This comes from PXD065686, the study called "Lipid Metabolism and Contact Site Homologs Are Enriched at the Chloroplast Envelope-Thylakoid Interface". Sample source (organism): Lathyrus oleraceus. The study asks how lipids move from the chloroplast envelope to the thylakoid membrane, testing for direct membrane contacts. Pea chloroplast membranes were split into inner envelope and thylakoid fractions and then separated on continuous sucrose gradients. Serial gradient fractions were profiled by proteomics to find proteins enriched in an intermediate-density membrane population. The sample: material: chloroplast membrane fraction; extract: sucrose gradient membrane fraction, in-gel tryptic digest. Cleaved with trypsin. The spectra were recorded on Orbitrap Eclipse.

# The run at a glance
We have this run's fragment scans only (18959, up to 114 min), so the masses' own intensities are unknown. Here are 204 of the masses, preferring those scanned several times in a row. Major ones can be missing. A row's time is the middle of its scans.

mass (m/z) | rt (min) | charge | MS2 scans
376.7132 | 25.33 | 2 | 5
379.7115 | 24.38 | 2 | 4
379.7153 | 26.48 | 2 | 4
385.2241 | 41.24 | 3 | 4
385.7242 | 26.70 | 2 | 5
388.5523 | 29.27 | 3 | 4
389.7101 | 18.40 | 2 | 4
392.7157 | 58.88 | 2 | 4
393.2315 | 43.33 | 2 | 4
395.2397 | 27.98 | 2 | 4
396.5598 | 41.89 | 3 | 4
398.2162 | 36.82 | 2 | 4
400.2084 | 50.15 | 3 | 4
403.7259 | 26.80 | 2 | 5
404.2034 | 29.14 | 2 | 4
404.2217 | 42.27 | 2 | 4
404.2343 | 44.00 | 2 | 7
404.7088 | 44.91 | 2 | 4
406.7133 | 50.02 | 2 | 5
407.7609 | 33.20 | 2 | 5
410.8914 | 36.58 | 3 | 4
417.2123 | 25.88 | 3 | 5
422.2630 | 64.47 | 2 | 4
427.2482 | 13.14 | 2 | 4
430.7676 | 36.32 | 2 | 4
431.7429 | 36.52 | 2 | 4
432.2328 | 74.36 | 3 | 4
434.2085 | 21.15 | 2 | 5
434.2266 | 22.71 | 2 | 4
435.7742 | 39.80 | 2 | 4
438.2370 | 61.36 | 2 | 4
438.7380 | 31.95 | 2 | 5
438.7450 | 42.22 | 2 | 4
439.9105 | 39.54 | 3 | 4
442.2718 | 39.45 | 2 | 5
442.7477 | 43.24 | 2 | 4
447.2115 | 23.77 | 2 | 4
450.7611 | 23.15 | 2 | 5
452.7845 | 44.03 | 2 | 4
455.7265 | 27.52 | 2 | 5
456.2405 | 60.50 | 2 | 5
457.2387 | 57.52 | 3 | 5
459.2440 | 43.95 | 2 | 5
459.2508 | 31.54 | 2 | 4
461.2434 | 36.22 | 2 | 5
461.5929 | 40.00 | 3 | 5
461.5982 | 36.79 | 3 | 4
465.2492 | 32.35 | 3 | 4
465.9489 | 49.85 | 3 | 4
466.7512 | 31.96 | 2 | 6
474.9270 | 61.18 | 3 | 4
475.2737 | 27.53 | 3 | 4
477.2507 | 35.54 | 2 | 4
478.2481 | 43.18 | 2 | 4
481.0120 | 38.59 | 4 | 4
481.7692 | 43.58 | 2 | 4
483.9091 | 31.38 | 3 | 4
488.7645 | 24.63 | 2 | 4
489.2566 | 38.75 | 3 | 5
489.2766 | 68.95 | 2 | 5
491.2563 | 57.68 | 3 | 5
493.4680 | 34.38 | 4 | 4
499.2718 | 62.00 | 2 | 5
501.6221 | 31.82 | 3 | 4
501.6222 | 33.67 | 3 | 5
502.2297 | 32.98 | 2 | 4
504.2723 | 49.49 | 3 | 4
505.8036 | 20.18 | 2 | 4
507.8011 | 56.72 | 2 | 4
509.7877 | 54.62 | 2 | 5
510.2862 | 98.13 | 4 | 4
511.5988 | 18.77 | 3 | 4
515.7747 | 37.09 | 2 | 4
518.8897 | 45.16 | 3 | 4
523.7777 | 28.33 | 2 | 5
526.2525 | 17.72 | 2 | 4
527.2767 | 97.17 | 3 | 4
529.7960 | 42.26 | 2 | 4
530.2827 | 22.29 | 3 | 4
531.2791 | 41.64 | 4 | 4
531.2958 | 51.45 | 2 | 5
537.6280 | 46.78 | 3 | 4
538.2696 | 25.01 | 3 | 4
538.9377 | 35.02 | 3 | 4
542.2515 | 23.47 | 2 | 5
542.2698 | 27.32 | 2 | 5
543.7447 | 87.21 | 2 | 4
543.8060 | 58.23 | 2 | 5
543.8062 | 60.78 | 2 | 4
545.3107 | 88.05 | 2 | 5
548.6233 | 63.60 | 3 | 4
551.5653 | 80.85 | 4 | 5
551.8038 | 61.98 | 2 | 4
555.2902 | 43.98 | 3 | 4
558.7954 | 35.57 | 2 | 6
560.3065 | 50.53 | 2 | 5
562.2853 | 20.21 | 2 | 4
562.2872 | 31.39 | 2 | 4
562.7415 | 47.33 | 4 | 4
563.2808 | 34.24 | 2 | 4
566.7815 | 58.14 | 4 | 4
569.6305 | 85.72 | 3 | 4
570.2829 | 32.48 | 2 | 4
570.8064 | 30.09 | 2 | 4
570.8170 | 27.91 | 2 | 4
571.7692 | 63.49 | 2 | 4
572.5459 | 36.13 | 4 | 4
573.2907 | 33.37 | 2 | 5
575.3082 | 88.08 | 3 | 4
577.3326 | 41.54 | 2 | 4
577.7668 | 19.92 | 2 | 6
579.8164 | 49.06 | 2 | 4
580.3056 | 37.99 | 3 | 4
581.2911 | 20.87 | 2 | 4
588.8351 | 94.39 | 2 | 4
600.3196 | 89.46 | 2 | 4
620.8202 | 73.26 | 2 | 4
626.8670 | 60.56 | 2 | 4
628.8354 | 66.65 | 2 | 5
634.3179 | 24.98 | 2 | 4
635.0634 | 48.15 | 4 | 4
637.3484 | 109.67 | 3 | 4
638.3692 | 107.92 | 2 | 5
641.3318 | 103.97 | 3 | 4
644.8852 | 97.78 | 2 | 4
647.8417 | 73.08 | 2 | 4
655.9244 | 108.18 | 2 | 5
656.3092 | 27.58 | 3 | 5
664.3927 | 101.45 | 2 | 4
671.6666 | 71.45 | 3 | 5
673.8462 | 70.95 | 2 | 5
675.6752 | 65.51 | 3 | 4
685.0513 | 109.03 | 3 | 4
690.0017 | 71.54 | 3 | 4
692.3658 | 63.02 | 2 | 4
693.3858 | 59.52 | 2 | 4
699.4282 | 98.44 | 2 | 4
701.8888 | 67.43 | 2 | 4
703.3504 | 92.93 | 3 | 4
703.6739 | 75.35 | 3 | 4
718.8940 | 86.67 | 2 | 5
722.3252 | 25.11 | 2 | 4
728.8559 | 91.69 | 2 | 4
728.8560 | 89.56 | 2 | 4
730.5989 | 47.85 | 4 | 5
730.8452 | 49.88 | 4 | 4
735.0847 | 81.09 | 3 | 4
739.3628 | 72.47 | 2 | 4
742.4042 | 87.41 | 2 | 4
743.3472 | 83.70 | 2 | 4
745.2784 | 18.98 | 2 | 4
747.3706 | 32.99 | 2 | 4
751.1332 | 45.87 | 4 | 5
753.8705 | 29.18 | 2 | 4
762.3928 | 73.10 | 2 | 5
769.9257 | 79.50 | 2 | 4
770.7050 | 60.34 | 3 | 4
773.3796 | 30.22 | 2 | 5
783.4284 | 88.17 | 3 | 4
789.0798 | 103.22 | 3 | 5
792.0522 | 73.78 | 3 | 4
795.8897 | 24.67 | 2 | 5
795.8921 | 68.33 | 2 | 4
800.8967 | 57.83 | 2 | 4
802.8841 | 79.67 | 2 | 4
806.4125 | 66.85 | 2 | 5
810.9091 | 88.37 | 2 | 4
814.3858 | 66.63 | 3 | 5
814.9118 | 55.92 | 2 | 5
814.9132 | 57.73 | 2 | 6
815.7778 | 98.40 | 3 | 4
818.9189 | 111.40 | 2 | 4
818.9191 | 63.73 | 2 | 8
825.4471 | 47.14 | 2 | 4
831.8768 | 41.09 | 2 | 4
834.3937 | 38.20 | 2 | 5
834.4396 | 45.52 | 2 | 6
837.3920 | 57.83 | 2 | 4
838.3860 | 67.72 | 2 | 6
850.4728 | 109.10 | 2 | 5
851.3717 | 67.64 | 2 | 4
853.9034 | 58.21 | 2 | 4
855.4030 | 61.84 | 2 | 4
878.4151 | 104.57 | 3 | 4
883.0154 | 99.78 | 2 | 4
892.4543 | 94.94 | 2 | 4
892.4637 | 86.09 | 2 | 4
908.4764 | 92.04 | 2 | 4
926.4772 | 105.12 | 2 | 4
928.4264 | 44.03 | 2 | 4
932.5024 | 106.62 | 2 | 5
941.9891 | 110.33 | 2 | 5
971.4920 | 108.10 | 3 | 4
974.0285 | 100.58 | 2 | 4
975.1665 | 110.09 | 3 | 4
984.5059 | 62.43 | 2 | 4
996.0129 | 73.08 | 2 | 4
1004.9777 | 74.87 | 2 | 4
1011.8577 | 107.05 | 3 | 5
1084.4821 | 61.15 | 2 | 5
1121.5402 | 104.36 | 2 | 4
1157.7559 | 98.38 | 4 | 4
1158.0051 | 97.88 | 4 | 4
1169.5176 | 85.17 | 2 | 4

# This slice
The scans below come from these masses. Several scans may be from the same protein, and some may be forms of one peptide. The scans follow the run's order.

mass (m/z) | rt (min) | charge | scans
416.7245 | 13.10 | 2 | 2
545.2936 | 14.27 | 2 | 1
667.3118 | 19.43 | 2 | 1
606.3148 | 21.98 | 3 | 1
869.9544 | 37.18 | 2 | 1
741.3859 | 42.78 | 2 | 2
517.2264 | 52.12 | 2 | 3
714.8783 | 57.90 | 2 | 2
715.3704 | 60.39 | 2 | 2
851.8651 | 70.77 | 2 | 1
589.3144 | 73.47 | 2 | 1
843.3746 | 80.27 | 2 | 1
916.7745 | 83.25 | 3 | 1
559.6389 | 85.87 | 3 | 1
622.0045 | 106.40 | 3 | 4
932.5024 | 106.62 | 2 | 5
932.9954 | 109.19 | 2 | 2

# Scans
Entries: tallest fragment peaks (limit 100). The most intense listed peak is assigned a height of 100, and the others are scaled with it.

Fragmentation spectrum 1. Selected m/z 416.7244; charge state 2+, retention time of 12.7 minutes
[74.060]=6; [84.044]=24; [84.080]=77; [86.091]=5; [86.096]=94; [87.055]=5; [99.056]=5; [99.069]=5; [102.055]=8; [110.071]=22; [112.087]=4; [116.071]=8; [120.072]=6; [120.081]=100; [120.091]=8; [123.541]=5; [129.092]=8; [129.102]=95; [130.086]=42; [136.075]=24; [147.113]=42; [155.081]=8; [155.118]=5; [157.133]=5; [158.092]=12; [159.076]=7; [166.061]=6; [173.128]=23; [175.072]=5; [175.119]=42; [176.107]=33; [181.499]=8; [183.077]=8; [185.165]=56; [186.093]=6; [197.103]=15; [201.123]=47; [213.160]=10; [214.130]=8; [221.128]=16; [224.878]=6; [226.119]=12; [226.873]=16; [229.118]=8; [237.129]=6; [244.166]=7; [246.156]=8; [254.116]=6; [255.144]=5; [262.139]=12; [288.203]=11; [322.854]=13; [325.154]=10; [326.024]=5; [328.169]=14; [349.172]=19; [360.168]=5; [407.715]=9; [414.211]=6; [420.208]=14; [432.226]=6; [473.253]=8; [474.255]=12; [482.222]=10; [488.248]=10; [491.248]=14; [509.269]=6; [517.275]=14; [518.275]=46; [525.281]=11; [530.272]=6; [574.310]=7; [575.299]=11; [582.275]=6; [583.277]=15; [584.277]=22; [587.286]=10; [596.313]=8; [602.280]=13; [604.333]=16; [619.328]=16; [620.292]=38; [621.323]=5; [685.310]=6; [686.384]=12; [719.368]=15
Proposed sequence: LVEAASDK 99%
Assigned peaks: 84.04 -> imm(E-H2O), 84.08 -> imm(K-NH3), 86.10 -> imm(L/I), 102.06 -> imm(E), 129.10 -> y1-H2O, 130.09 -> y1-NH3, 147.11 -> y1, 185.17 -> a2, 213.16 -> b2, 262.14 -> y2, 349.17 -> y3, 407.72 -> p-H2O++, 420.21 -> y4, 491.25 -> y5, 602.28 -> y6-H2O, 620.29 -> y6, 719.37 -> y7

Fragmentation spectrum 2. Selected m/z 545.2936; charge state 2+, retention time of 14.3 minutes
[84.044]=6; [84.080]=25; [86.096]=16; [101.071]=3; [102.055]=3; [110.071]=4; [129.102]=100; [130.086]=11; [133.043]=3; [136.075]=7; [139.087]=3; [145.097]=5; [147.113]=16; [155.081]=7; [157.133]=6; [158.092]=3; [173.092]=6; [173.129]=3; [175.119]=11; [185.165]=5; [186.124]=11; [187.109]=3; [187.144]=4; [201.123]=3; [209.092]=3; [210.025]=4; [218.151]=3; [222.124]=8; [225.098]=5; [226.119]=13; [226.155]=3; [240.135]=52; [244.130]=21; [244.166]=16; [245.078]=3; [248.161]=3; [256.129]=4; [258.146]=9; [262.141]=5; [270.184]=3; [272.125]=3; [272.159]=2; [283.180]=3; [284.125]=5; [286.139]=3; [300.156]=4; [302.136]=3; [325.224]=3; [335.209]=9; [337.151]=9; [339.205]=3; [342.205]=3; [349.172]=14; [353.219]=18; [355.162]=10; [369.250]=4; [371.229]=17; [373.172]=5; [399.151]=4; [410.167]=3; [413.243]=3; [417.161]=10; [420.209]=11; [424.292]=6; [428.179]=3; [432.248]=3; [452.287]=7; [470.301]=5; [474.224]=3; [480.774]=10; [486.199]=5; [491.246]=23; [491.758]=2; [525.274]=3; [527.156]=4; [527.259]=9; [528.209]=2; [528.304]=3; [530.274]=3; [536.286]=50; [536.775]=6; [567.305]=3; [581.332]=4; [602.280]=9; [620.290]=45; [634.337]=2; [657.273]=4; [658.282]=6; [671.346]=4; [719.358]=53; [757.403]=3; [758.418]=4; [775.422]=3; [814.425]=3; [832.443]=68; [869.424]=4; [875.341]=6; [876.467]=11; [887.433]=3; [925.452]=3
Against scan 1, this peptide measures about 257.14 Da heavier. Shared peaks include that scan's y1, y2, y3, y4, y5, y6 and y7. Moved by the same mass: scan 1's b2 to 470.30 (b4 here).
Proposed sequence: EKLVEAASDK 99%
Assigned peaks: 84.04 -> imm(E-H2O), 84.08 -> imm(K-NH3), 86.10 -> imm(L/I), 102.06 -> a1, 129.10 -> y1-H2O, 130.09 -> y1-NH3, 147.11 -> y1, 240.14 -> b2-H2O, 244.13 -> y2-H2O, 258.15 -> b2, 262.14 -> y2, 272.13 -> internal EAA, 300.16 -> internal VEA, 302.14 -> y6-NH3++, 342.21 -> internal LVE, 349.17 -> y3, 353.22 -> b3-H2O, 371.23 -> b3, 413.24 -> internal LVEA, 420.21 -> y4, 452.29 -> b4-H2O, 470.30 -> b4, 474.22 -> y5-NH3, 480.77 -> y9++, 491.25 -> y5, 536.29 -> p-H2O++, 581.33 -> b5-H2O, 602.28 -> y6-H2O, 620.29 -> y6, 719.36 -> y7, 814.43 -> y8-H2O, 832.44 -> y8

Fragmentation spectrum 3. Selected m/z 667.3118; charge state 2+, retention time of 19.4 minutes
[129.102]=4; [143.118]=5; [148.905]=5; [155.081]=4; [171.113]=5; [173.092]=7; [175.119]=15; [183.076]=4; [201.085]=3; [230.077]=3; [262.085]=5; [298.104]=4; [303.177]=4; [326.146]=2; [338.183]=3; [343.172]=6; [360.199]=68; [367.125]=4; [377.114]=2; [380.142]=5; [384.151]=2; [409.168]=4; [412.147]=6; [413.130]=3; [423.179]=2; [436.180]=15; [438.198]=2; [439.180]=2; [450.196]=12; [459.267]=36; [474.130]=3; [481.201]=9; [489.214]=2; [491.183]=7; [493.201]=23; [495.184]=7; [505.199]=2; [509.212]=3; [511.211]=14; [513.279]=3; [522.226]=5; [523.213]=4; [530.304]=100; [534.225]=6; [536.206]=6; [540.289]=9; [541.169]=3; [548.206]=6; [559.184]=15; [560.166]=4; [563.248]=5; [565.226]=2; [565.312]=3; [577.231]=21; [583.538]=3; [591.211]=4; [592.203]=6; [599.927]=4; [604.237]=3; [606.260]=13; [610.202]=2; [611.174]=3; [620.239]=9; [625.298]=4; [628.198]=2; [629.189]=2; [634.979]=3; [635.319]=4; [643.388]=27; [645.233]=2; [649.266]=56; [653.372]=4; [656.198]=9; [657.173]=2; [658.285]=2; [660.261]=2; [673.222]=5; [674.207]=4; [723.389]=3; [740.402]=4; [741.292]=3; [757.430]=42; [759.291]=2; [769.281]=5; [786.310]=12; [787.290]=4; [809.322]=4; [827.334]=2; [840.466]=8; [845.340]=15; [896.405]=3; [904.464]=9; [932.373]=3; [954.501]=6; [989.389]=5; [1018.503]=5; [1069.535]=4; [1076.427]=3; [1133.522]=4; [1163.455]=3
Proposed sequence: EADNM[Oxidation]NIAVGQR 99%
Assigned peaks: 143.12 -> internal AV-CO, 171.11 -> internal AV, 173.09 -> a2, 175.12 -> y1, 183.08 -> b2-H2O, 201.09 -> b2, 230.08 -> internal DN, 262.09 -> internal NM[Oxidation], 298.10 -> b3-H2O, 303.18 -> y2, 343.17 -> y3-NH3, 360.20 -> y3, 377.11 -> internal DNM[Oxidation], 412.15 -> b4-H2O, 413.13 -> b4-NH3, 459.27 -> y4, 489.21 -> internal NM[Oxidation]NI, 513.28 -> y5-NH3, 530.30 -> y5, 559.18 -> b5-H2O, 560.17 -> b5-NH3, 643.39 -> y6, 673.22 -> b6-H2O, 674.21 -> b6-NH3, 740.40 -> y7-NH3, 757.43 -> y7, 786.31 -> b7-H2O, 787.29 -> b7-NH3, 840.47 -> y8-CH4SO, 904.46 -> y8, 1018.50 -> y9, 1069.54 -> y10-CH4SO

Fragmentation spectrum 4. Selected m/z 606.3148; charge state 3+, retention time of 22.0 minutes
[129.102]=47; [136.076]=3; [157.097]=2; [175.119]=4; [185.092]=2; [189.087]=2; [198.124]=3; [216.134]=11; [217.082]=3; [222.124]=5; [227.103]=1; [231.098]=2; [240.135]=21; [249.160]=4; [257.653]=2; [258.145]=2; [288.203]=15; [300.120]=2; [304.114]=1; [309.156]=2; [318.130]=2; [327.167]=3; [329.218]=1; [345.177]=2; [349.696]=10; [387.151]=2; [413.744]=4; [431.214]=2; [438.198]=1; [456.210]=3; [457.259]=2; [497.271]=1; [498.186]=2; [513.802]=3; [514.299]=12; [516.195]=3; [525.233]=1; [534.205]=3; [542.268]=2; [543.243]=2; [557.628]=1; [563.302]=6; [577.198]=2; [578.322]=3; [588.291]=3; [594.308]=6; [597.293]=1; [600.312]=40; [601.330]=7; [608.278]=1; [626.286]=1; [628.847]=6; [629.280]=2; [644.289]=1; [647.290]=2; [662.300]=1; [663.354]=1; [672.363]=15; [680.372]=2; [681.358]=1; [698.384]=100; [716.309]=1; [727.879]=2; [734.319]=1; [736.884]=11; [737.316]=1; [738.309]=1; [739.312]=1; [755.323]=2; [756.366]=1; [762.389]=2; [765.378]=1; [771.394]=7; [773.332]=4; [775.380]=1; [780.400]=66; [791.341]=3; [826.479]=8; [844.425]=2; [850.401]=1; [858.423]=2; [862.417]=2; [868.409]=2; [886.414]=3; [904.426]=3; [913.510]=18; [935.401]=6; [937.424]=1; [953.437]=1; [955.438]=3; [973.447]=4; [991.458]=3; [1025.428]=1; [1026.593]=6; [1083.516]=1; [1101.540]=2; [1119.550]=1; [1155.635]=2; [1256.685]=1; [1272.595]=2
Proposed sequence: EKSESTELSKPSPEIR 99%
Assigned peaks: 157.10 -> internal PS-CO, 175.12 -> y1, 185.09 -> internal PS, 189.09 -> internal ST, 198.12 -> internal KS-H2O, 216.13 -> internal KS, 217.08 -> internal SE, 227.10 -> internal PE, 231.10 -> internal TE, 240.14 -> b2-H2O, 257.65 -> y4++, 258.15 -> b2, 288.20 -> y2, 300.12 -> internal EST-H2O, 304.11 -> internal SES, 318.13 -> internal EST, 327.17 -> b3-H2O, 329.22 -> internal LSK, 345.18 -> b3, 349.70 -> y6++, 413.74 -> y7++, 431.21 -> internal STEL, 456.21 -> b4-H2O, 457.26 -> y8++, 497.27 -> y4-NH3, 513.80 -> y9++, 514.30 -> y4, 543.24 -> b5-H2O, 563.30 -> y15+++, 578.32 -> y10++, 600.31 -> p-H2O+++, 601.33 -> y5, 628.85 -> y11++, 644.29 -> b6-H2O, 662.30 -> b6, 663.35 -> y12-H2O++, 672.36 -> y12++, 680.37 -> y6-H2O, 681.36 -> y6-NH3, 698.38 -> y6, 727.88 -> y13-H2O++, 736.88 -> y13++, 756.37 -> b14-H2O++, 771.39 -> y14-H2O++, 773.33 -> b7-H2O, 780.40 -> y14++, 791.34 -> b7, 826.48 -> y7, 886.41 -> b8-H2O, 904.43 -> b8, 913.51 -> y8, 973.45 -> b9-H2O, 991.46 -> b9, 1026.59 -> y9, 1101.54 -> b10-H2O, 1119.55 -> b10, 1155.64 -> y10, 1256.69 -> y11

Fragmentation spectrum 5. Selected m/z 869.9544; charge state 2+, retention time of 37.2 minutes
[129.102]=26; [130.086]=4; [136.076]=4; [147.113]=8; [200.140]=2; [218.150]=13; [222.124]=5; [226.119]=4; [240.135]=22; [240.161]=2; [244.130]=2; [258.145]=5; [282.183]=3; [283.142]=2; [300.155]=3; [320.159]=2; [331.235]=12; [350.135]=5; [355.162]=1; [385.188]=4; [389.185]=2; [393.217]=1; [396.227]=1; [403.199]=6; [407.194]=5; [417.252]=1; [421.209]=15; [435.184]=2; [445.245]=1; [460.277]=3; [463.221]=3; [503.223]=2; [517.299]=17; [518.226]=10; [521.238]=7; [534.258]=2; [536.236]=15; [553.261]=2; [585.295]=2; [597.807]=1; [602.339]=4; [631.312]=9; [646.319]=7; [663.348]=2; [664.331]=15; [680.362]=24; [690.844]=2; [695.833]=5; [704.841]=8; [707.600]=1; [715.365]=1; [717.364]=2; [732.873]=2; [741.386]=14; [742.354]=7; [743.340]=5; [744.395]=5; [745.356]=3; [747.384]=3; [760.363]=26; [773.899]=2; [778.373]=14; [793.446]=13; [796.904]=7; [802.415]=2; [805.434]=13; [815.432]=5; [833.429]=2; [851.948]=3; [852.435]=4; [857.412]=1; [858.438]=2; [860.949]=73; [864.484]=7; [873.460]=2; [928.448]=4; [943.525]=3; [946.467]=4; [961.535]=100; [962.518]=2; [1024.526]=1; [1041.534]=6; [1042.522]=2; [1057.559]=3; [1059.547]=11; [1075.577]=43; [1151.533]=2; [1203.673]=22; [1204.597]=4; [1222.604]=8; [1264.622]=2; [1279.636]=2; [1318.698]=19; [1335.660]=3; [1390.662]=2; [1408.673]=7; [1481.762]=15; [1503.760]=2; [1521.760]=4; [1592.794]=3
Proposed sequence: EKYDKNPALYGELAK 99%
Assigned peaks: 129.10 -> y1-H2O, 130.09 -> y1-NH3, 136.08 -> imm(Y), 147.11 -> y1, 200.14 -> y2-H2O, 218.15 -> y2, 240.14 -> b2-H2O, 244.13 -> internal DK, 258.15 -> b2, 282.18 -> internal PAL, 283.14 -> internal NPA, 300.16 -> internal GEL, 331.24 -> y3, 350.14 -> internal YGE, 393.22 -> a3, 396.23 -> internal NPAL, 403.20 -> b3-H2O, 407.19 -> internal KYD, 421.21 -> b3, 445.25 -> internal PALY, 460.28 -> y4, 463.22 -> internal LYGE, 517.30 -> y5, 518.23 -> b4-H2O, 521.24 -> internal YDKN, 536.24 -> b4, 602.34 -> y11++, 631.31 -> b11-H2O++, 646.32 -> b5-H2O, 664.33 -> b5, 680.36 -> y6, 695.83 -> b12-H2O++, 704.84 -> b12++, 732.87 -> y13-NH3++, 741.39 -> y13++, 760.36 -> b6-H2O, 778.37 -> b6, 793.45 -> y7, 796.90 -> b14++, 805.43 -> y14++, 857.41 -> b7-H2O, 860.95 -> p-H2O++, 864.48 -> y8, 928.45 -> b8-H2O, 943.53 -> y9-H2O, 946.47 -> b8, 961.54 -> y9, 1041.53 -> b9-H2O, 1042.52 -> b9-NH3, 1057.56 -> y10-H2O, 1059.55 -> b9, 1075.58 -> y10, 1203.67 -> y11, 1204.60 -> b10-H2O, 1222.60 -> b10, 1279.64 -> b11, 1318.70 -> y12, 1390.66 -> b12-H2O, 1408.67 -> b12, 1481.76 -> y13, 1503.76 -> b13-H2O, 1521.76 -> b13, 1592.79 -> b14

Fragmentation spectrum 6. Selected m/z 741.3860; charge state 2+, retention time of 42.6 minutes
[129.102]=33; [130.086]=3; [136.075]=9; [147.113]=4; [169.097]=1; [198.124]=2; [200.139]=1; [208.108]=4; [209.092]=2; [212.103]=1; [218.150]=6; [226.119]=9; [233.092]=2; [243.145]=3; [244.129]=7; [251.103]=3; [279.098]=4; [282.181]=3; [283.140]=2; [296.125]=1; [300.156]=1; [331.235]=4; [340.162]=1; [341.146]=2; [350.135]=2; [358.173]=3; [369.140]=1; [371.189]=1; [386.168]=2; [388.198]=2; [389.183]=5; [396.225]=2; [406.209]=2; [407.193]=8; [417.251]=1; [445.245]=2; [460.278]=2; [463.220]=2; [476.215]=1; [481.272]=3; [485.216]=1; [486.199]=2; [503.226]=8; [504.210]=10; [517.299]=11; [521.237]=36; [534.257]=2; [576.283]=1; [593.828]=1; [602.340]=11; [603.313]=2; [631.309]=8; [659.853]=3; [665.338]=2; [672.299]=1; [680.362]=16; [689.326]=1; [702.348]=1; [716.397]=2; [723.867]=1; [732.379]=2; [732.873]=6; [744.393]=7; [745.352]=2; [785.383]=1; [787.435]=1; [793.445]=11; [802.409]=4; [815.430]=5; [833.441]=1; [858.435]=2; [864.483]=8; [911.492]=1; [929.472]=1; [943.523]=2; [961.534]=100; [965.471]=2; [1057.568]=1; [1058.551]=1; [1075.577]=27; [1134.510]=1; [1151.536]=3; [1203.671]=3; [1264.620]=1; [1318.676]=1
Relative to scan 5, the neutral mass is about 257.14 Da lighter. The peaks in common include scan 5's y5, y6, y7, y8, y9, y10, y11 and y11++. Moved by the same mass: scan 5's b4 to 279.10 (b2 here), b5 to 407.19 (b3 here), b6 to 521.24 (b4 here), b8 to 689.33 (b6 here), b9 to 802.41 (b7 here).
Proposed sequence: YDKNPALYGELAK 99%
Assigned peaks: 129.10 -> y1-H2O, 130.09 -> y1-NH3, 136.08 -> imm(Y), 147.11 -> y1, 169.10 -> internal PA, 200.14 -> y2-H2O, 212.10 -> internal NP, 218.15 -> y2, 243.15 -> internal KN, 244.13 -> internal DK, 251.10 -> a2, 279.10 -> b2, 282.18 -> internal PAL, 283.14 -> internal NPA, 300.16 -> internal GEL, 331.24 -> y3, 350.14 -> internal YGE, 358.17 -> internal DKN, 389.18 -> b3-H2O, 396.23 -> internal NPAL, 407.19 -> b3, 445.25 -> internal PALY, 460.28 -> y4, 463.22 -> internal LYGE, 481.27 -> y9++, 503.23 -> b4-H2O, 504.21 -> b4-NH3, 517.30 -> y5, 521.24 -> b4, 593.83 -> y11-NH3++, 602.34 -> y11++, 631.31 -> internal PALYGE, 659.85 -> y12++, 672.30 -> b6-NH3, 680.36 -> y6, 689.33 -> b6, 732.38 -> p-H2O++, 732.87 -> p-NH3++, 785.38 -> b7-NH3, 793.45 -> y7, 802.41 -> b7, 864.48 -> y8, 943.52 -> y9-H2O, 961.53 -> y9, 965.47 -> b8, 1057.57 -> y10-H2O, 1058.55 -> y10-NH3, 1075.58 -> y10, 1134.51 -> b10-NH3, 1151.54 -> b10, 1203.67 -> y11, 1264.62 -> b11

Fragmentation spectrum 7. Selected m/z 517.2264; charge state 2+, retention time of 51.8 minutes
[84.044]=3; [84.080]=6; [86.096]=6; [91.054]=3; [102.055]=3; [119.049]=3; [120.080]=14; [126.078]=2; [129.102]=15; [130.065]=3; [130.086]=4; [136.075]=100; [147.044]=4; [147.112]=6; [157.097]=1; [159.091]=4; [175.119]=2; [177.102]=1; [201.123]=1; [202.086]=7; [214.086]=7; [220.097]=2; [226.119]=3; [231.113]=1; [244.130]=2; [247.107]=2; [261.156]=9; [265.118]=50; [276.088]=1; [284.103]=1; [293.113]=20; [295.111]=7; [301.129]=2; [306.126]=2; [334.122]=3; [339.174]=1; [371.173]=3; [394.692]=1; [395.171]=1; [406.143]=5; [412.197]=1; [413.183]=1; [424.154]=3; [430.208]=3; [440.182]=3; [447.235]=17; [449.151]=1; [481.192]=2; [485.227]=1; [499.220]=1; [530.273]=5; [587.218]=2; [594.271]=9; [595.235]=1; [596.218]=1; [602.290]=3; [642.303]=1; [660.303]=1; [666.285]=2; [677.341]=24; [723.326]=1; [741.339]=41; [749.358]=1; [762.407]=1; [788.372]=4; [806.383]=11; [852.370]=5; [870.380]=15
Proposed sequence: YEFM[Oxidation]WNK 99%
Assigned peaks: 84.04 -> imm(E-H2O), 84.08 -> imm(K-NH3), 102.06 -> imm(E), 120.08 -> imm(F), 129.10 -> y1-H2O, 130.09 -> y1-NH3, 136.08 -> imm(Y), 147.11 -> y1, 159.09 -> imm(W), 244.13 -> y2-NH3, 261.16 -> y2, 265.12 -> a2, 293.11 -> b2, 295.11 -> internal FM[Oxidation], 301.13 -> internal WN, 306.13 -> internal M[Oxidation]W-CO, 334.12 -> internal M[Oxidation]W, 339.17 -> y5-CH4SO++, 371.17 -> y5++, 406.14 -> internal EFM[Oxidation]-H2O, 424.15 -> internal EFM[Oxidation], 430.21 -> y3-NH3, 440.18 -> b3, 447.24 -> y3, 481.19 -> internal FM[Oxidation]W, 485.23 -> p-CH4SO++, 530.27 -> y4-CH4SO, 587.22 -> b4, 594.27 -> y4, 595.24 -> internal FM[Oxidation]WN, 677.34 -> y5-CH4SO, 741.34 -> y5, 806.38 -> y6-CH4SO, 852.37 -> y6-H2O, 870.38 -> y6

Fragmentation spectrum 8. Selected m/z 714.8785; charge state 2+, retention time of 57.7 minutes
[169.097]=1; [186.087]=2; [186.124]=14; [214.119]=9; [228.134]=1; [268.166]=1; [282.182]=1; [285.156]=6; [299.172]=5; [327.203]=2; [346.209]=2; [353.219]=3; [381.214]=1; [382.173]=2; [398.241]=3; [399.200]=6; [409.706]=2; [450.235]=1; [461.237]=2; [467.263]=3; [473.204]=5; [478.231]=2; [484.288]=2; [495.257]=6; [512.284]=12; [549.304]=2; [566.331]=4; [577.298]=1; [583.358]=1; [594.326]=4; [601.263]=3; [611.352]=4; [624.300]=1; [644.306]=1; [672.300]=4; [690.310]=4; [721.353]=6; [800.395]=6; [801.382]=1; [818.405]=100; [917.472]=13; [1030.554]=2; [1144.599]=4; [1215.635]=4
Proposed sequence: NVANLVPPYDQAK 99%
Assigned peaks: 186.09 -> internal AN, 186.12 -> a2, 214.12 -> b2, 228.13 -> internal NL, 285.16 -> b3, 299.17 -> internal ANL, 327.20 -> internal NLV, 346.21 -> y3, 382.17 -> b4-NH3, 398.24 -> internal VANL, 399.20 -> b4, 409.71 -> y7++, 450.24 -> y8-H2O++, 461.24 -> y4, 473.20 -> internal PPYD, 484.29 -> a5, 495.26 -> b5-NH3, 512.28 -> b5, 583.36 -> a6, 594.33 -> b6-NH3, 601.26 -> internal PPYDQ, 611.35 -> b6, 624.30 -> y5, 672.30 -> internal PPYDQA, 721.35 -> y6, 800.40 -> y7-H2O, 801.38 -> y7-NH3, 818.41 -> y7, 917.47 -> y8, 1030.55 -> y9, 1144.60 -> y10, 1215.64 -> y11

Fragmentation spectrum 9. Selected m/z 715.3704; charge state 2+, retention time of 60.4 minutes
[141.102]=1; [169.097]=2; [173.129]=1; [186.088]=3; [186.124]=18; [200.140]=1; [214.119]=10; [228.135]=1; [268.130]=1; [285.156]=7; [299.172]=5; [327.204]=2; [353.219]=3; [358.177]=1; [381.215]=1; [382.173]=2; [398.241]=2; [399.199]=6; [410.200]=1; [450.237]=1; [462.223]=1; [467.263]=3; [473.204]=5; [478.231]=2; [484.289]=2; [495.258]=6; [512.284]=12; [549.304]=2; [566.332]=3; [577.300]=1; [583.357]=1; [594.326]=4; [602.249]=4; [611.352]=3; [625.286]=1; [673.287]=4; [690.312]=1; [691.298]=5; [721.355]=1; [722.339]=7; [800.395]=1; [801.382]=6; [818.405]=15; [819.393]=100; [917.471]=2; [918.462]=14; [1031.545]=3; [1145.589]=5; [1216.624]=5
Relative to scan 8, this peptide measures about 0.98 Da heavier. Shared peaks include scan 8's b2, b3, b4, b5 and b6. Shifted by that mass, divided by the ion's charge: scan 8's y4 to 462.22, y5 to 625.29, y6 to 722.34, y7 to 819.39, y7++ to 410.20.
Proposed sequence: NVANLVPPYDQ[Deamidated]AK 95%
Assigned peaks: 186.09 -> internal AN, 186.12 -> a2, 200.14 -> y2-H2O, 214.12 -> b2, 228.14 -> internal NL, 268.13 -> b3-NH3, 285.16 -> b3, 299.17 -> internal ANL, 327.20 -> internal NLV, 358.18 -> internal PPY, 382.17 -> b4-NH3, 398.24 -> internal VANL, 399.20 -> b4, 410.20 -> y7++, 462.22 -> y4, 473.20 -> internal PPYD, 484.29 -> a5, 495.26 -> b5-NH3, 512.28 -> b5, 583.36 -> a6, 594.33 -> b6-NH3, 602.25 -> internal PPYDQ[Deamidated], 611.35 -> b6, 625.29 -> y5, 673.29 -> internal PPYDQ[Deamidated]A, 722.34 -> y6, 801.38 -> y7-H2O, 819.39 -> y7, 918.46 -> y8, 1031.55 -> y9, 1145.59 -> y10, 1216.62 -> y11

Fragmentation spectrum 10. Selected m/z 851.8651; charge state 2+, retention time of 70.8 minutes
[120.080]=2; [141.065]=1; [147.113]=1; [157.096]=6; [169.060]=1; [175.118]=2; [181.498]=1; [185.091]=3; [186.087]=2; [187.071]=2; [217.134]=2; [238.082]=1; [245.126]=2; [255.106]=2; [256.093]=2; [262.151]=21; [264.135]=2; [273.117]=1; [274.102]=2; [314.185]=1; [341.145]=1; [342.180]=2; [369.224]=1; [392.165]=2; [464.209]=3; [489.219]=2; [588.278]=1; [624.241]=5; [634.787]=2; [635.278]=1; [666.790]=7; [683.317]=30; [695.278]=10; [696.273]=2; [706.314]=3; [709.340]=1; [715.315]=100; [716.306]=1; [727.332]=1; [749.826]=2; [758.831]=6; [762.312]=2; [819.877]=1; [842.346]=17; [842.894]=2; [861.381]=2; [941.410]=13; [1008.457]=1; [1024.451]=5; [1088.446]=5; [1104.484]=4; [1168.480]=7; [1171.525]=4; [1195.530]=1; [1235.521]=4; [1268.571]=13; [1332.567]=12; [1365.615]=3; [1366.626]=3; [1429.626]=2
Proposed sequence: GQ[Deamidated]SPPFM[Oxidation]VFAC[Carbamidomethyl]SDSR 98%
Assigned peaks: 120.08 -> imm(F), 157.10 -> internal SP-CO, 169.06 -> b2-H2O, 175.12 -> y1, 185.09 -> internal SP, 187.07 -> b2, 245.13 -> y2-NH3, 256.09 -> b3-H2O, 262.15 -> y2, 274.10 -> b3, 342.18 -> internal PPF, 392.17 -> internal PFM[Oxidation], 464.21 -> y4, 489.22 -> internal PPFM[Oxidation], 624.24 -> y5, 634.79 -> y11-CH4SO++, 666.79 -> y11++, 683.32 -> y12-CH4SO++, 695.28 -> y6, 706.31 -> y12-H2O++, 709.34 -> internal PFM[Oxidation]VFA, 715.32 -> y12++, 749.83 -> y13-H2O++, 758.83 -> y13++, 762.31 -> b7, 842.35 -> y7, 861.38 -> b8, 941.41 -> y8, 1008.46 -> b9, 1024.45 -> y9-CH4SO, 1088.45 -> y9, 1171.53 -> y10-CH4SO, 1235.52 -> y10, 1268.57 -> y11-CH4SO, 1332.57 -> y11, 1429.63 -> y12

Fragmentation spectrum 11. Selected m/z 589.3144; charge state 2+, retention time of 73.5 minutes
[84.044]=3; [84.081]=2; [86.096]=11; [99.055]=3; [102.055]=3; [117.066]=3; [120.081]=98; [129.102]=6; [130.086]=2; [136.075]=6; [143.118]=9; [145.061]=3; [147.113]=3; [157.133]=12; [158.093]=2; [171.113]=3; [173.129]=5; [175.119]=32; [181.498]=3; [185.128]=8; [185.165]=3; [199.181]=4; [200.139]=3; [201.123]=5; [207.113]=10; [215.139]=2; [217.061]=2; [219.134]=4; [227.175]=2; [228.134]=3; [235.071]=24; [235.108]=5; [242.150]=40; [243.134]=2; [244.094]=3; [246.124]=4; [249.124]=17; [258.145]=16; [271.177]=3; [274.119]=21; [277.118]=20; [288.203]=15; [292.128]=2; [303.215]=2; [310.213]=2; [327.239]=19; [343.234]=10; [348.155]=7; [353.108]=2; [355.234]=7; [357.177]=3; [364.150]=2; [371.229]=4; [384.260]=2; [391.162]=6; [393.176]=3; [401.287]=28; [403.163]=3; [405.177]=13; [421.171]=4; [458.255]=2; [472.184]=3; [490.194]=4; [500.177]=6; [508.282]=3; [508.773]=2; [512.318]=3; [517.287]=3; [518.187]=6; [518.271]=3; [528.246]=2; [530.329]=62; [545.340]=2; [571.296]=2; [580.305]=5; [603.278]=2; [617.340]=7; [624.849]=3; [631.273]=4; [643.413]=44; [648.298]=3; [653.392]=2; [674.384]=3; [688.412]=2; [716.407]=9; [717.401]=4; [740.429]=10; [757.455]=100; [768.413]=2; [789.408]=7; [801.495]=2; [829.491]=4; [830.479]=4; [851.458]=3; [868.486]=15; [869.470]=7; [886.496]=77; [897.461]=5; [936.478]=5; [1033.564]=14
Proposed sequence: GSFENLELIR 99%
Assigned peaks: 84.04 -> imm(E-H2O), 86.10 -> imm(L/I), 102.06 -> imm(E), 117.07 -> a2, 120.08 -> imm(F), 145.06 -> b2, 158.09 -> y1-NH3, 175.12 -> y1, 199.18 -> internal LI-CO, 200.14 -> internal NL-CO, 207.11 -> internal SF-CO, 215.14 -> internal LE-CO, 227.18 -> internal LI, 228.13 -> internal NL, 235.11 -> internal SF, 243.13 -> internal LE, 244.09 -> internal EN, 249.12 -> internal FE-CO, 271.18 -> y2-NH3, 274.12 -> b3-H2O, 277.12 -> internal FE, 288.20 -> y2, 292.13 -> b3, 357.18 -> internal ENL, 364.15 -> internal SFE, 384.26 -> y3-NH3, 391.16 -> internal FEN, 393.18 -> a4, 401.29 -> y3, 403.16 -> b4-H2O, 421.17 -> b4, 508.28 -> y8-H2O++, 508.77 -> y8-NH3++, 512.32 -> y4-H2O, 517.29 -> y8++, 518.19 -> b5-NH3, 530.33 -> y4, 580.31 -> p-H2O++, 631.27 -> b6-NH3, 643.41 -> y5, 648.30 -> b6, 740.43 -> y6-NH3, 757.46 -> y6, 868.49 -> y7-H2O, 869.47 -> y7-NH3, 886.50 -> y7, 1033.56 -> y8

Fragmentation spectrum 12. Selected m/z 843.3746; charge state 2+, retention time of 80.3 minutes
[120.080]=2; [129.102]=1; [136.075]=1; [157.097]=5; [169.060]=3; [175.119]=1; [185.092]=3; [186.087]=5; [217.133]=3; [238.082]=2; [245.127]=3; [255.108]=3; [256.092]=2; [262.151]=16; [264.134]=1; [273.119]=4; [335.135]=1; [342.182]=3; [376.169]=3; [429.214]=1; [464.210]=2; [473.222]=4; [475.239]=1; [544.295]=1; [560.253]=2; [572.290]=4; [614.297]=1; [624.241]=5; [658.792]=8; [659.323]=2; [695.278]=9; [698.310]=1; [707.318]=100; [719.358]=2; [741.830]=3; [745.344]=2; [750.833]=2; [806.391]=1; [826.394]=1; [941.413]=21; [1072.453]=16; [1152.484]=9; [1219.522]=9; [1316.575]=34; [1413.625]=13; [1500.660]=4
Relative to scan 10, the neutral mass is about 16.98 Da lighter. Shared peaks include scan 10's y1, y2, y4, y5, y6 and y8.
Proposed sequence: GQSPPFMVFAC[Carbamidomethyl]SDSR 99%
Assigned peaks: 120.08 -> imm(F), 157.10 -> internal SP-CO, 169.06 -> b2-NH3, 175.12 -> y1, 185.09 -> internal SP, 186.09 -> b2, 245.13 -> a3, 255.11 -> b3-H2O, 256.09 -> b3-NH3, 262.15 -> y2, 273.12 -> b3, 342.18 -> internal PPF, 376.17 -> internal PFM, 429.21 -> internal SPPF, 464.21 -> y4, 473.22 -> internal PPFM, 475.24 -> internal PFMV, 572.29 -> internal PPFMV, 614.30 -> b6, 624.24 -> y5, 658.79 -> y11++, 695.28 -> y6, 698.31 -> y12-H2O++, 707.32 -> y12++, 719.36 -> internal PPFMVF, 741.83 -> y13-H2O++, 750.83 -> y13++, 826.39 -> b8-H2O, 941.41 -> y8, 1072.45 -> y9, 1219.52 -> y10, 1316.58 -> y11, 1413.63 -> y12, 1500.66 -> y13

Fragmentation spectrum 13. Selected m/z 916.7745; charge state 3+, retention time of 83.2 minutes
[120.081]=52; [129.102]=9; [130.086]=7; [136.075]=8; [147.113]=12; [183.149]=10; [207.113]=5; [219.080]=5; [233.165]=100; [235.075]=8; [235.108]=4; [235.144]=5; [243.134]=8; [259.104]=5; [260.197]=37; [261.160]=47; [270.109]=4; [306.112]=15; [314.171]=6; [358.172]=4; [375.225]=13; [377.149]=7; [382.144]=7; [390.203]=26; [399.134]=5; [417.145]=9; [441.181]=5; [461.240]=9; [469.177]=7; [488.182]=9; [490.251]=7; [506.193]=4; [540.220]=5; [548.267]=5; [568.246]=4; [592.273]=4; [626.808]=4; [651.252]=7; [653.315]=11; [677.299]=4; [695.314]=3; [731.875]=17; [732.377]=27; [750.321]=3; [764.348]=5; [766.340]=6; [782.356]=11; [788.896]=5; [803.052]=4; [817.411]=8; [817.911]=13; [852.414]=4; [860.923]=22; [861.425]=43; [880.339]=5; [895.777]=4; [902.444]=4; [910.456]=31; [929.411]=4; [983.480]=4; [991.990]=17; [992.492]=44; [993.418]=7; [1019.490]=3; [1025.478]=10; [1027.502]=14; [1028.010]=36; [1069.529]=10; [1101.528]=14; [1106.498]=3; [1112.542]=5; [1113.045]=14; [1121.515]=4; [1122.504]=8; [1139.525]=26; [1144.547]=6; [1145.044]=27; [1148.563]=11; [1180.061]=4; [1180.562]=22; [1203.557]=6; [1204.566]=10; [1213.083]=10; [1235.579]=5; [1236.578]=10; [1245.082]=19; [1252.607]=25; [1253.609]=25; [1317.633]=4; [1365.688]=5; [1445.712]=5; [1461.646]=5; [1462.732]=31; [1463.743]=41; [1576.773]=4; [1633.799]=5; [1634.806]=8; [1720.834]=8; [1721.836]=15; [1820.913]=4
Proposed sequence: FLEASM[Oxidation]AYVSGNPILNDKEYDDLK 99%
Assigned peaks: 120.08 -> imm(F), 129.10 -> y1-H2O, 130.09 -> y1-NH3, 136.08 -> imm(Y), 147.11 -> y1, 207.11 -> internal AY-CO, 219.08 -> internal M[Oxidation]A, 233.17 -> a2, 235.08 -> internal SM[Oxidation], 235.11 -> internal AY, 243.13 -> internal LE, 259.10 -> internal SGN, 260.20 -> y2, 261.16 -> b2, 306.11 -> internal ASM[Oxidation], 314.17 -> internal LEA, 358.17 -> internal NDK, 375.23 -> y3, 377.15 -> internal ASM[Oxidation]A, 382.14 -> internal M[Oxidation]AY, 390.20 -> b3, 461.24 -> b4, 469.18 -> internal SM[Oxidation]AY, 490.25 -> y4, 548.27 -> b5, 626.81 -> y10++, 653.32 -> y5, 677.30 -> b6-H2O, 695.31 -> b6, 731.88 -> y12++, 732.38 -> y12++ M+1, 764.35 -> y6-H2O, 766.34 -> b7, 782.36 -> y6, 788.90 -> y13++, 817.41 -> y14++, 817.91 -> y14++ M+1, 852.41 -> y15-NH3++, 860.92 -> y15++, 861.43 -> y15++ M+1, 910.46 -> y7, 929.41 -> b8, 983.48 -> y17-NH3++, 991.99 -> y17++, 1025.48 -> y8, 1027.50 -> y18++, 1112.54 -> y20-CH4SO++, 1121.52 -> y9-H2O, 1122.50 -> y9-NH3, 1139.53 -> y9, 1144.55 -> y20++, 1180.06 -> y21++, 1235.58 -> y10-NH3, 1252.61 -> y10, 1253.61 -> y10 M+1, 1365.69 -> y11, 1445.71 -> y12-NH3, 1462.73 -> y12, 1463.74 -> y12 M+1, 1576.77 -> y13, 1633.80 -> y14, 1634.81 -> y14 M+1, 1720.83 -> y15, 1721.84 -> y15 M+1

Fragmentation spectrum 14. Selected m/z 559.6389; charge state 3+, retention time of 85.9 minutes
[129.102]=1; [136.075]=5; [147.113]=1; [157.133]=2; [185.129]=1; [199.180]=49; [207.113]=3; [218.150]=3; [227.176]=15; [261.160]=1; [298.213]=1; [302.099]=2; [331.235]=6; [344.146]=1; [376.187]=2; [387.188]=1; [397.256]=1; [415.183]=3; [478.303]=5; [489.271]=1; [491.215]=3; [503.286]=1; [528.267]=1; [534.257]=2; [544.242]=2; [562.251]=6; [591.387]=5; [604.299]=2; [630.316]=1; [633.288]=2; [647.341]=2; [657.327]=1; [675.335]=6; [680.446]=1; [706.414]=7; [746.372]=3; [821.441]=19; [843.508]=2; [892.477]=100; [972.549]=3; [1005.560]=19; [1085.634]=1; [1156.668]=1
Proposed sequence: YAGTGAAIEYAVLHLK 90%
Assigned peaks: 129.10 -> y1-H2O, 136.08 -> imm(Y), 147.11 -> y1, 207.11 -> a2, 397.26 -> y3, 680.45 -> y6, 843.51 -> y7, 972.55 -> y8, 1085.63 -> y9, 1156.67 -> y10
Probable co-eluting peptide: LLADDLFLAK [z=2] - 218.15 -> y2, 227.18 -> b2, 298.21 -> b3, 331.24 -> y3, 478.30 -> y4, 528.27 -> b5, 591.39 -> y5, 706.41 -> y6, 821.44 -> y7, 892.48 -> y8, 1005.56 -> y9

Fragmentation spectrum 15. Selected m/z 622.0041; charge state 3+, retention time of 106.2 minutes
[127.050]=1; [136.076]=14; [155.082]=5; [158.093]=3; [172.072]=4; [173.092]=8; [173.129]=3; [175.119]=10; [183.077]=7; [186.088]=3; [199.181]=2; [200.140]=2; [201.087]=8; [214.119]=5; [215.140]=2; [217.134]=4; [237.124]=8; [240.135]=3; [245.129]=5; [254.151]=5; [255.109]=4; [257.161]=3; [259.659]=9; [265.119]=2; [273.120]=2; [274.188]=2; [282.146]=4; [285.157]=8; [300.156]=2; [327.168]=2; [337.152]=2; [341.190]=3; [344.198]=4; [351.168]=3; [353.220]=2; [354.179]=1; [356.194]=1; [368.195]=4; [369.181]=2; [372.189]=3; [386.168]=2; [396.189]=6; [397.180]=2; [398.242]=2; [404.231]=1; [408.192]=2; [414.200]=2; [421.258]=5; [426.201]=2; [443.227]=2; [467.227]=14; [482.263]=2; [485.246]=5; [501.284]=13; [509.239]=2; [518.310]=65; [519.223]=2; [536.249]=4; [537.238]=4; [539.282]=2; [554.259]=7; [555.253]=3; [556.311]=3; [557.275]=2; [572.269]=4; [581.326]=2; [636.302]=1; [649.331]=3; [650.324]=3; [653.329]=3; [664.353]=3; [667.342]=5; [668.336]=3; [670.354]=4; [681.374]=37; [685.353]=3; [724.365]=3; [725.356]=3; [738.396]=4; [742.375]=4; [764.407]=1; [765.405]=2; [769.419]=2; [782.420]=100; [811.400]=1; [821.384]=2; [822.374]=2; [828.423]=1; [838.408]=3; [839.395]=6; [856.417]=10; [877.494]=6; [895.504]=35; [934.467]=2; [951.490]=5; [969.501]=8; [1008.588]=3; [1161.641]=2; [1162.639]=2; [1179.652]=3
Proposed sequence: EAVNASLGNLLTYPFVR 99%
Assigned peaks: 136.08 -> imm(Y), 158.09 -> y1-NH3, 172.07 -> internal GN, 173.09 -> a2, 175.12 -> y1, 183.08 -> b2-H2O, 186.09 -> internal NA, 201.09 -> b2, 214.12 -> internal VN, 215.14 -> internal LT, 217.13 -> internal PF-CO, 237.12 -> internal TY-CO, 245.13 -> internal PF, 255.11 -> internal NAS-H2O, 257.16 -> y2-NH3, 259.66 -> y4++, 265.12 -> internal TY, 273.12 -> internal NAS, 274.19 -> y2, 282.15 -> b3-H2O, 285.16 -> internal AVN, 300.16 -> b3, 341.19 -> y5++, 344.20 -> internal PFV, 356.19 -> internal AVNA, 372.19 -> internal VNAS, 396.19 -> b4-H2O, 398.24 -> internal LGNL, 404.23 -> y3-NH3, 408.19 -> internal YPF, 414.20 -> b4, 421.26 -> y3, 467.23 -> b5-H2O, 501.28 -> y4-NH3, 509.24 -> internal TYPF, 518.31 -> y4, 554.26 -> b6-H2O, 572.27 -> b6, 581.33 -> y10-H2O++, 664.35 -> y5-NH3, 667.34 -> b7-H2O, 681.37 -> y5, 685.35 -> b7, 724.37 -> b8-H2O, 742.38 -> b8, 764.41 -> y6-H2O, 782.42 -> y6, 828.42 -> a9, 838.41 -> b9-H2O, 839.40 -> b9-NH3, 856.42 -> b9, 877.49 -> y7-H2O, 895.50 -> y7, 951.49 -> b10-H2O, 969.50 -> b10, 1008.59 -> y8, 1161.64 -> y10-H2O, 1162.64 -> y10-NH3, 1179.65 -> y10

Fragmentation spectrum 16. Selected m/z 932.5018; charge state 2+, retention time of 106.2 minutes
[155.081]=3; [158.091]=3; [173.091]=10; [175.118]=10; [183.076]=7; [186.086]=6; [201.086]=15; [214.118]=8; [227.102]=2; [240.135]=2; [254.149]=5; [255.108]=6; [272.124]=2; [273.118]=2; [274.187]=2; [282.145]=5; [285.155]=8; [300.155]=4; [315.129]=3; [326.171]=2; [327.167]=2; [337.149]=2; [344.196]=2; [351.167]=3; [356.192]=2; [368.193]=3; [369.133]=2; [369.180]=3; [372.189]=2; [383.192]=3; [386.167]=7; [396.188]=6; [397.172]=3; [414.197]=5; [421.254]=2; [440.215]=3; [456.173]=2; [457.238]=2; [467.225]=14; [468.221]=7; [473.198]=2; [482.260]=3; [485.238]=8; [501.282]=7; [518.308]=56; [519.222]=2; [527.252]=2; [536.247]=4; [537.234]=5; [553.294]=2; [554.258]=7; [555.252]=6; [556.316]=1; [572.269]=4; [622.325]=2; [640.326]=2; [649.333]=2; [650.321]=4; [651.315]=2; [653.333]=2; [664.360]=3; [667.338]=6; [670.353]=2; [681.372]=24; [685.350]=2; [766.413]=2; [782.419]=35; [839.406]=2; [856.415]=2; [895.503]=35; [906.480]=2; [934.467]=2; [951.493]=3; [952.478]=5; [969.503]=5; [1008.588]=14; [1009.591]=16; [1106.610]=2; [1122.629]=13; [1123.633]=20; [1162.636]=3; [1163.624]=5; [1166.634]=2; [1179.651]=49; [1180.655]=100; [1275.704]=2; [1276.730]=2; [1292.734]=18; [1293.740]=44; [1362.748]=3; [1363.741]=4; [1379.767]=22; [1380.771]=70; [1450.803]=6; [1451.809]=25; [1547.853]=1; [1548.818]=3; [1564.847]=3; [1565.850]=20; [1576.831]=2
Same neutral mass as scan 15, at another charge and at about the same time. Recurring here: that scan's y2, y3, y4, y5, y6, y7, y8 and y10.
Proposed sequence: EAVNASLGNLLTYPFVR 99%
Assigned peaks: 158.09 -> y1-NH3, 173.09 -> a2, 175.12 -> y1, 183.08 -> b2-H2O, 186.09 -> internal NA, 201.09 -> b2, 214.12 -> internal VN, 255.11 -> internal NAS-H2O, 273.12 -> internal NAS, 274.19 -> y2, 282.15 -> b3-H2O, 285.16 -> internal AVN, 300.16 -> b3, 344.20 -> internal PFV, 356.19 -> internal AVNA, 372.19 -> internal VNAS, 396.19 -> b4-H2O, 397.17 -> b4-NH3, 414.20 -> b4, 421.25 -> y3, 457.24 -> a5, 467.23 -> b5-H2O, 485.24 -> b5, 501.28 -> y4-NH3, 518.31 -> y4, 554.26 -> b6-H2O, 572.27 -> b6, 667.34 -> b7-H2O, 681.37 -> y5, 685.35 -> b7, 782.42 -> y6, 856.42 -> b9, 895.50 -> y7, 951.49 -> b10-H2O, 952.48 -> b10-NH3, 969.50 -> b10, 1008.59 -> y8, 1009.59 -> y8 M+1, 1122.63 -> y9, 1179.65 -> y10, 1275.70 -> y11-NH3, 1292.73 -> y11, 1362.75 -> y12-NH3, 1363.74 -> y12-NH3 M+1, 1379.77 -> y12, 1450.80 -> y13, 1564.85 -> y14

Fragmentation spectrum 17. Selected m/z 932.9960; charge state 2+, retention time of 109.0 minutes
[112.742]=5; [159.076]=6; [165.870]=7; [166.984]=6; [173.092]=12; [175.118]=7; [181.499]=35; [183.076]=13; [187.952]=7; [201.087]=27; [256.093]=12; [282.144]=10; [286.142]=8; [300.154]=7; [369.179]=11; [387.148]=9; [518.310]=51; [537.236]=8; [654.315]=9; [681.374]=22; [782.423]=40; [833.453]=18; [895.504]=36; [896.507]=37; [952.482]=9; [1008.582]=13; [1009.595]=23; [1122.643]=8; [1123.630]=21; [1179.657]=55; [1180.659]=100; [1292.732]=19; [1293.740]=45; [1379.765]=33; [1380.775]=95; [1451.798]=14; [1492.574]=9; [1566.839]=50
Against scan 15, the neutral mass is about 0.99 Da heavier. The peaks in common include that scan's b2, b3, y1, y4, y5, y6, y7 and y8. Shifted by that mass: that scan's y10 to 1180.66.
Proposed sequence: EAVNASLGN[Deamidated]LLTYPFVR 70%; else EAVN[Deamidated]ASLGNLLTYPFVR 15%
The peaks do not settle the modification site.
Assigned peaks (top candidate): 159.08 -> internal AS, 173.09 -> a2, 175.12 -> y1, 183.08 -> b2-H2O, 201.09 -> b2, 282.14 -> b3-H2O, 286.14 -> internal LGN[Deamidated], 300.15 -> b3, 518.31 -> y4, 681.37 -> y5, 782.42 -> y6, 895.50 -> y7, 896.51 -> y7 M+1, 952.48 -> b10-H2O, 1008.58 -> y8, 1123.63 -> y9, 1180.66 -> y10, 1293.74 -> y11, 1380.78 -> y12, 1451.80 -> y13

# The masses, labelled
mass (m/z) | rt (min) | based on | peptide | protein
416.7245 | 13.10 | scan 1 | LVEAASDK | ribose-5-phosphate isomerase (A0A9D4VLC4)
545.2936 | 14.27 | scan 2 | EKLVEAASDK | ribose-5-phosphate isomerase (A0A9D4VLC4)
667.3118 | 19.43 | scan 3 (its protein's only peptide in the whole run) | EADNM[Oxidation]NIAVGQR | Ribulose bisphosphate carboxylase/oxygenase activase, chloroplastic (A0A9D5AP29) (rests on one peptide)
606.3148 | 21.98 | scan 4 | EKSESTELSKPSPEIR | Protein TRIGALACTOSYLDIACYLGLYCEROL 5, chloroplastic (A0A9D4WJW9)
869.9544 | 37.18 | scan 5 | EKYDKNPALYGELAK | Carbonic anhydrase, chloroplastic (P17067)
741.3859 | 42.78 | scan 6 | YDKNPALYGELAK | Carbonic anhydrase, chloroplastic (P17067)
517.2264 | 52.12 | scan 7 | YEFM[Oxidation]WNK | Uncharacterized protein (A0A9D5A582)
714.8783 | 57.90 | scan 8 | NVANLVPPYDQAK | Carbonic anhydrase, chloroplastic (P17067)
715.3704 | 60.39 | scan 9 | NVANLVPPYDQ[Deamidated]AK | Carbonic anhydrase, chloroplastic (P17067)
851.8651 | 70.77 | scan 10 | GQ[Deamidated]SPPFM[Oxidation]VFAC[Carbamidomethyl]SDSR | Carbonic anhydrase, chloroplastic (P17067)
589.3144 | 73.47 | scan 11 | GSFENLELIR | indole-3-glycerol-phosphate synthase (A0A9D5BPV9)
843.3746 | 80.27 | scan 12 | GQSPPFMVFAC[Carbamidomethyl]SDSR | Carbonic anhydrase, chloroplastic (P17067)
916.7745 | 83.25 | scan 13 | FLEASM[Oxidation]AYVSGNPILNDKEYDDLK | PGR5-like protein 1A (A0A9D4XBN5)
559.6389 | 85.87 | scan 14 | YAGTGAAIEYAVLHLK | Carbonic anhydrase, chloroplastic (P17067)
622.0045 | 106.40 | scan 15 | EAVNASLGNLLTYPFVR | Carbonic anhydrase, chloroplastic (P17067)
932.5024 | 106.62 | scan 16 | EAVNASLGNLLTYPFVR | Carbonic anhydrase, chloroplastic (P17067)
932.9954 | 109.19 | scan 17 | EAVNASLGN[Deamidated]LLTYPFVR (site uncertain) | Carbonic anhydrase, chloroplastic (P17067)

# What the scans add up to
- Scans 1 and 2: 2 peptides of ribose-5-phosphate isomerase (KIW84_071680, A0A9D4VLC4). These scans cover residues 153-162 of its 280 residues.
- Scans 5, 6, 8, 9, 10, 12, 14, 15, 16 and 17: 6 peptides of Carbonic anhydrase, chloroplastic (P17067). These scans cover residues 134-163, 182-210 and 275-291 of its 328 residues.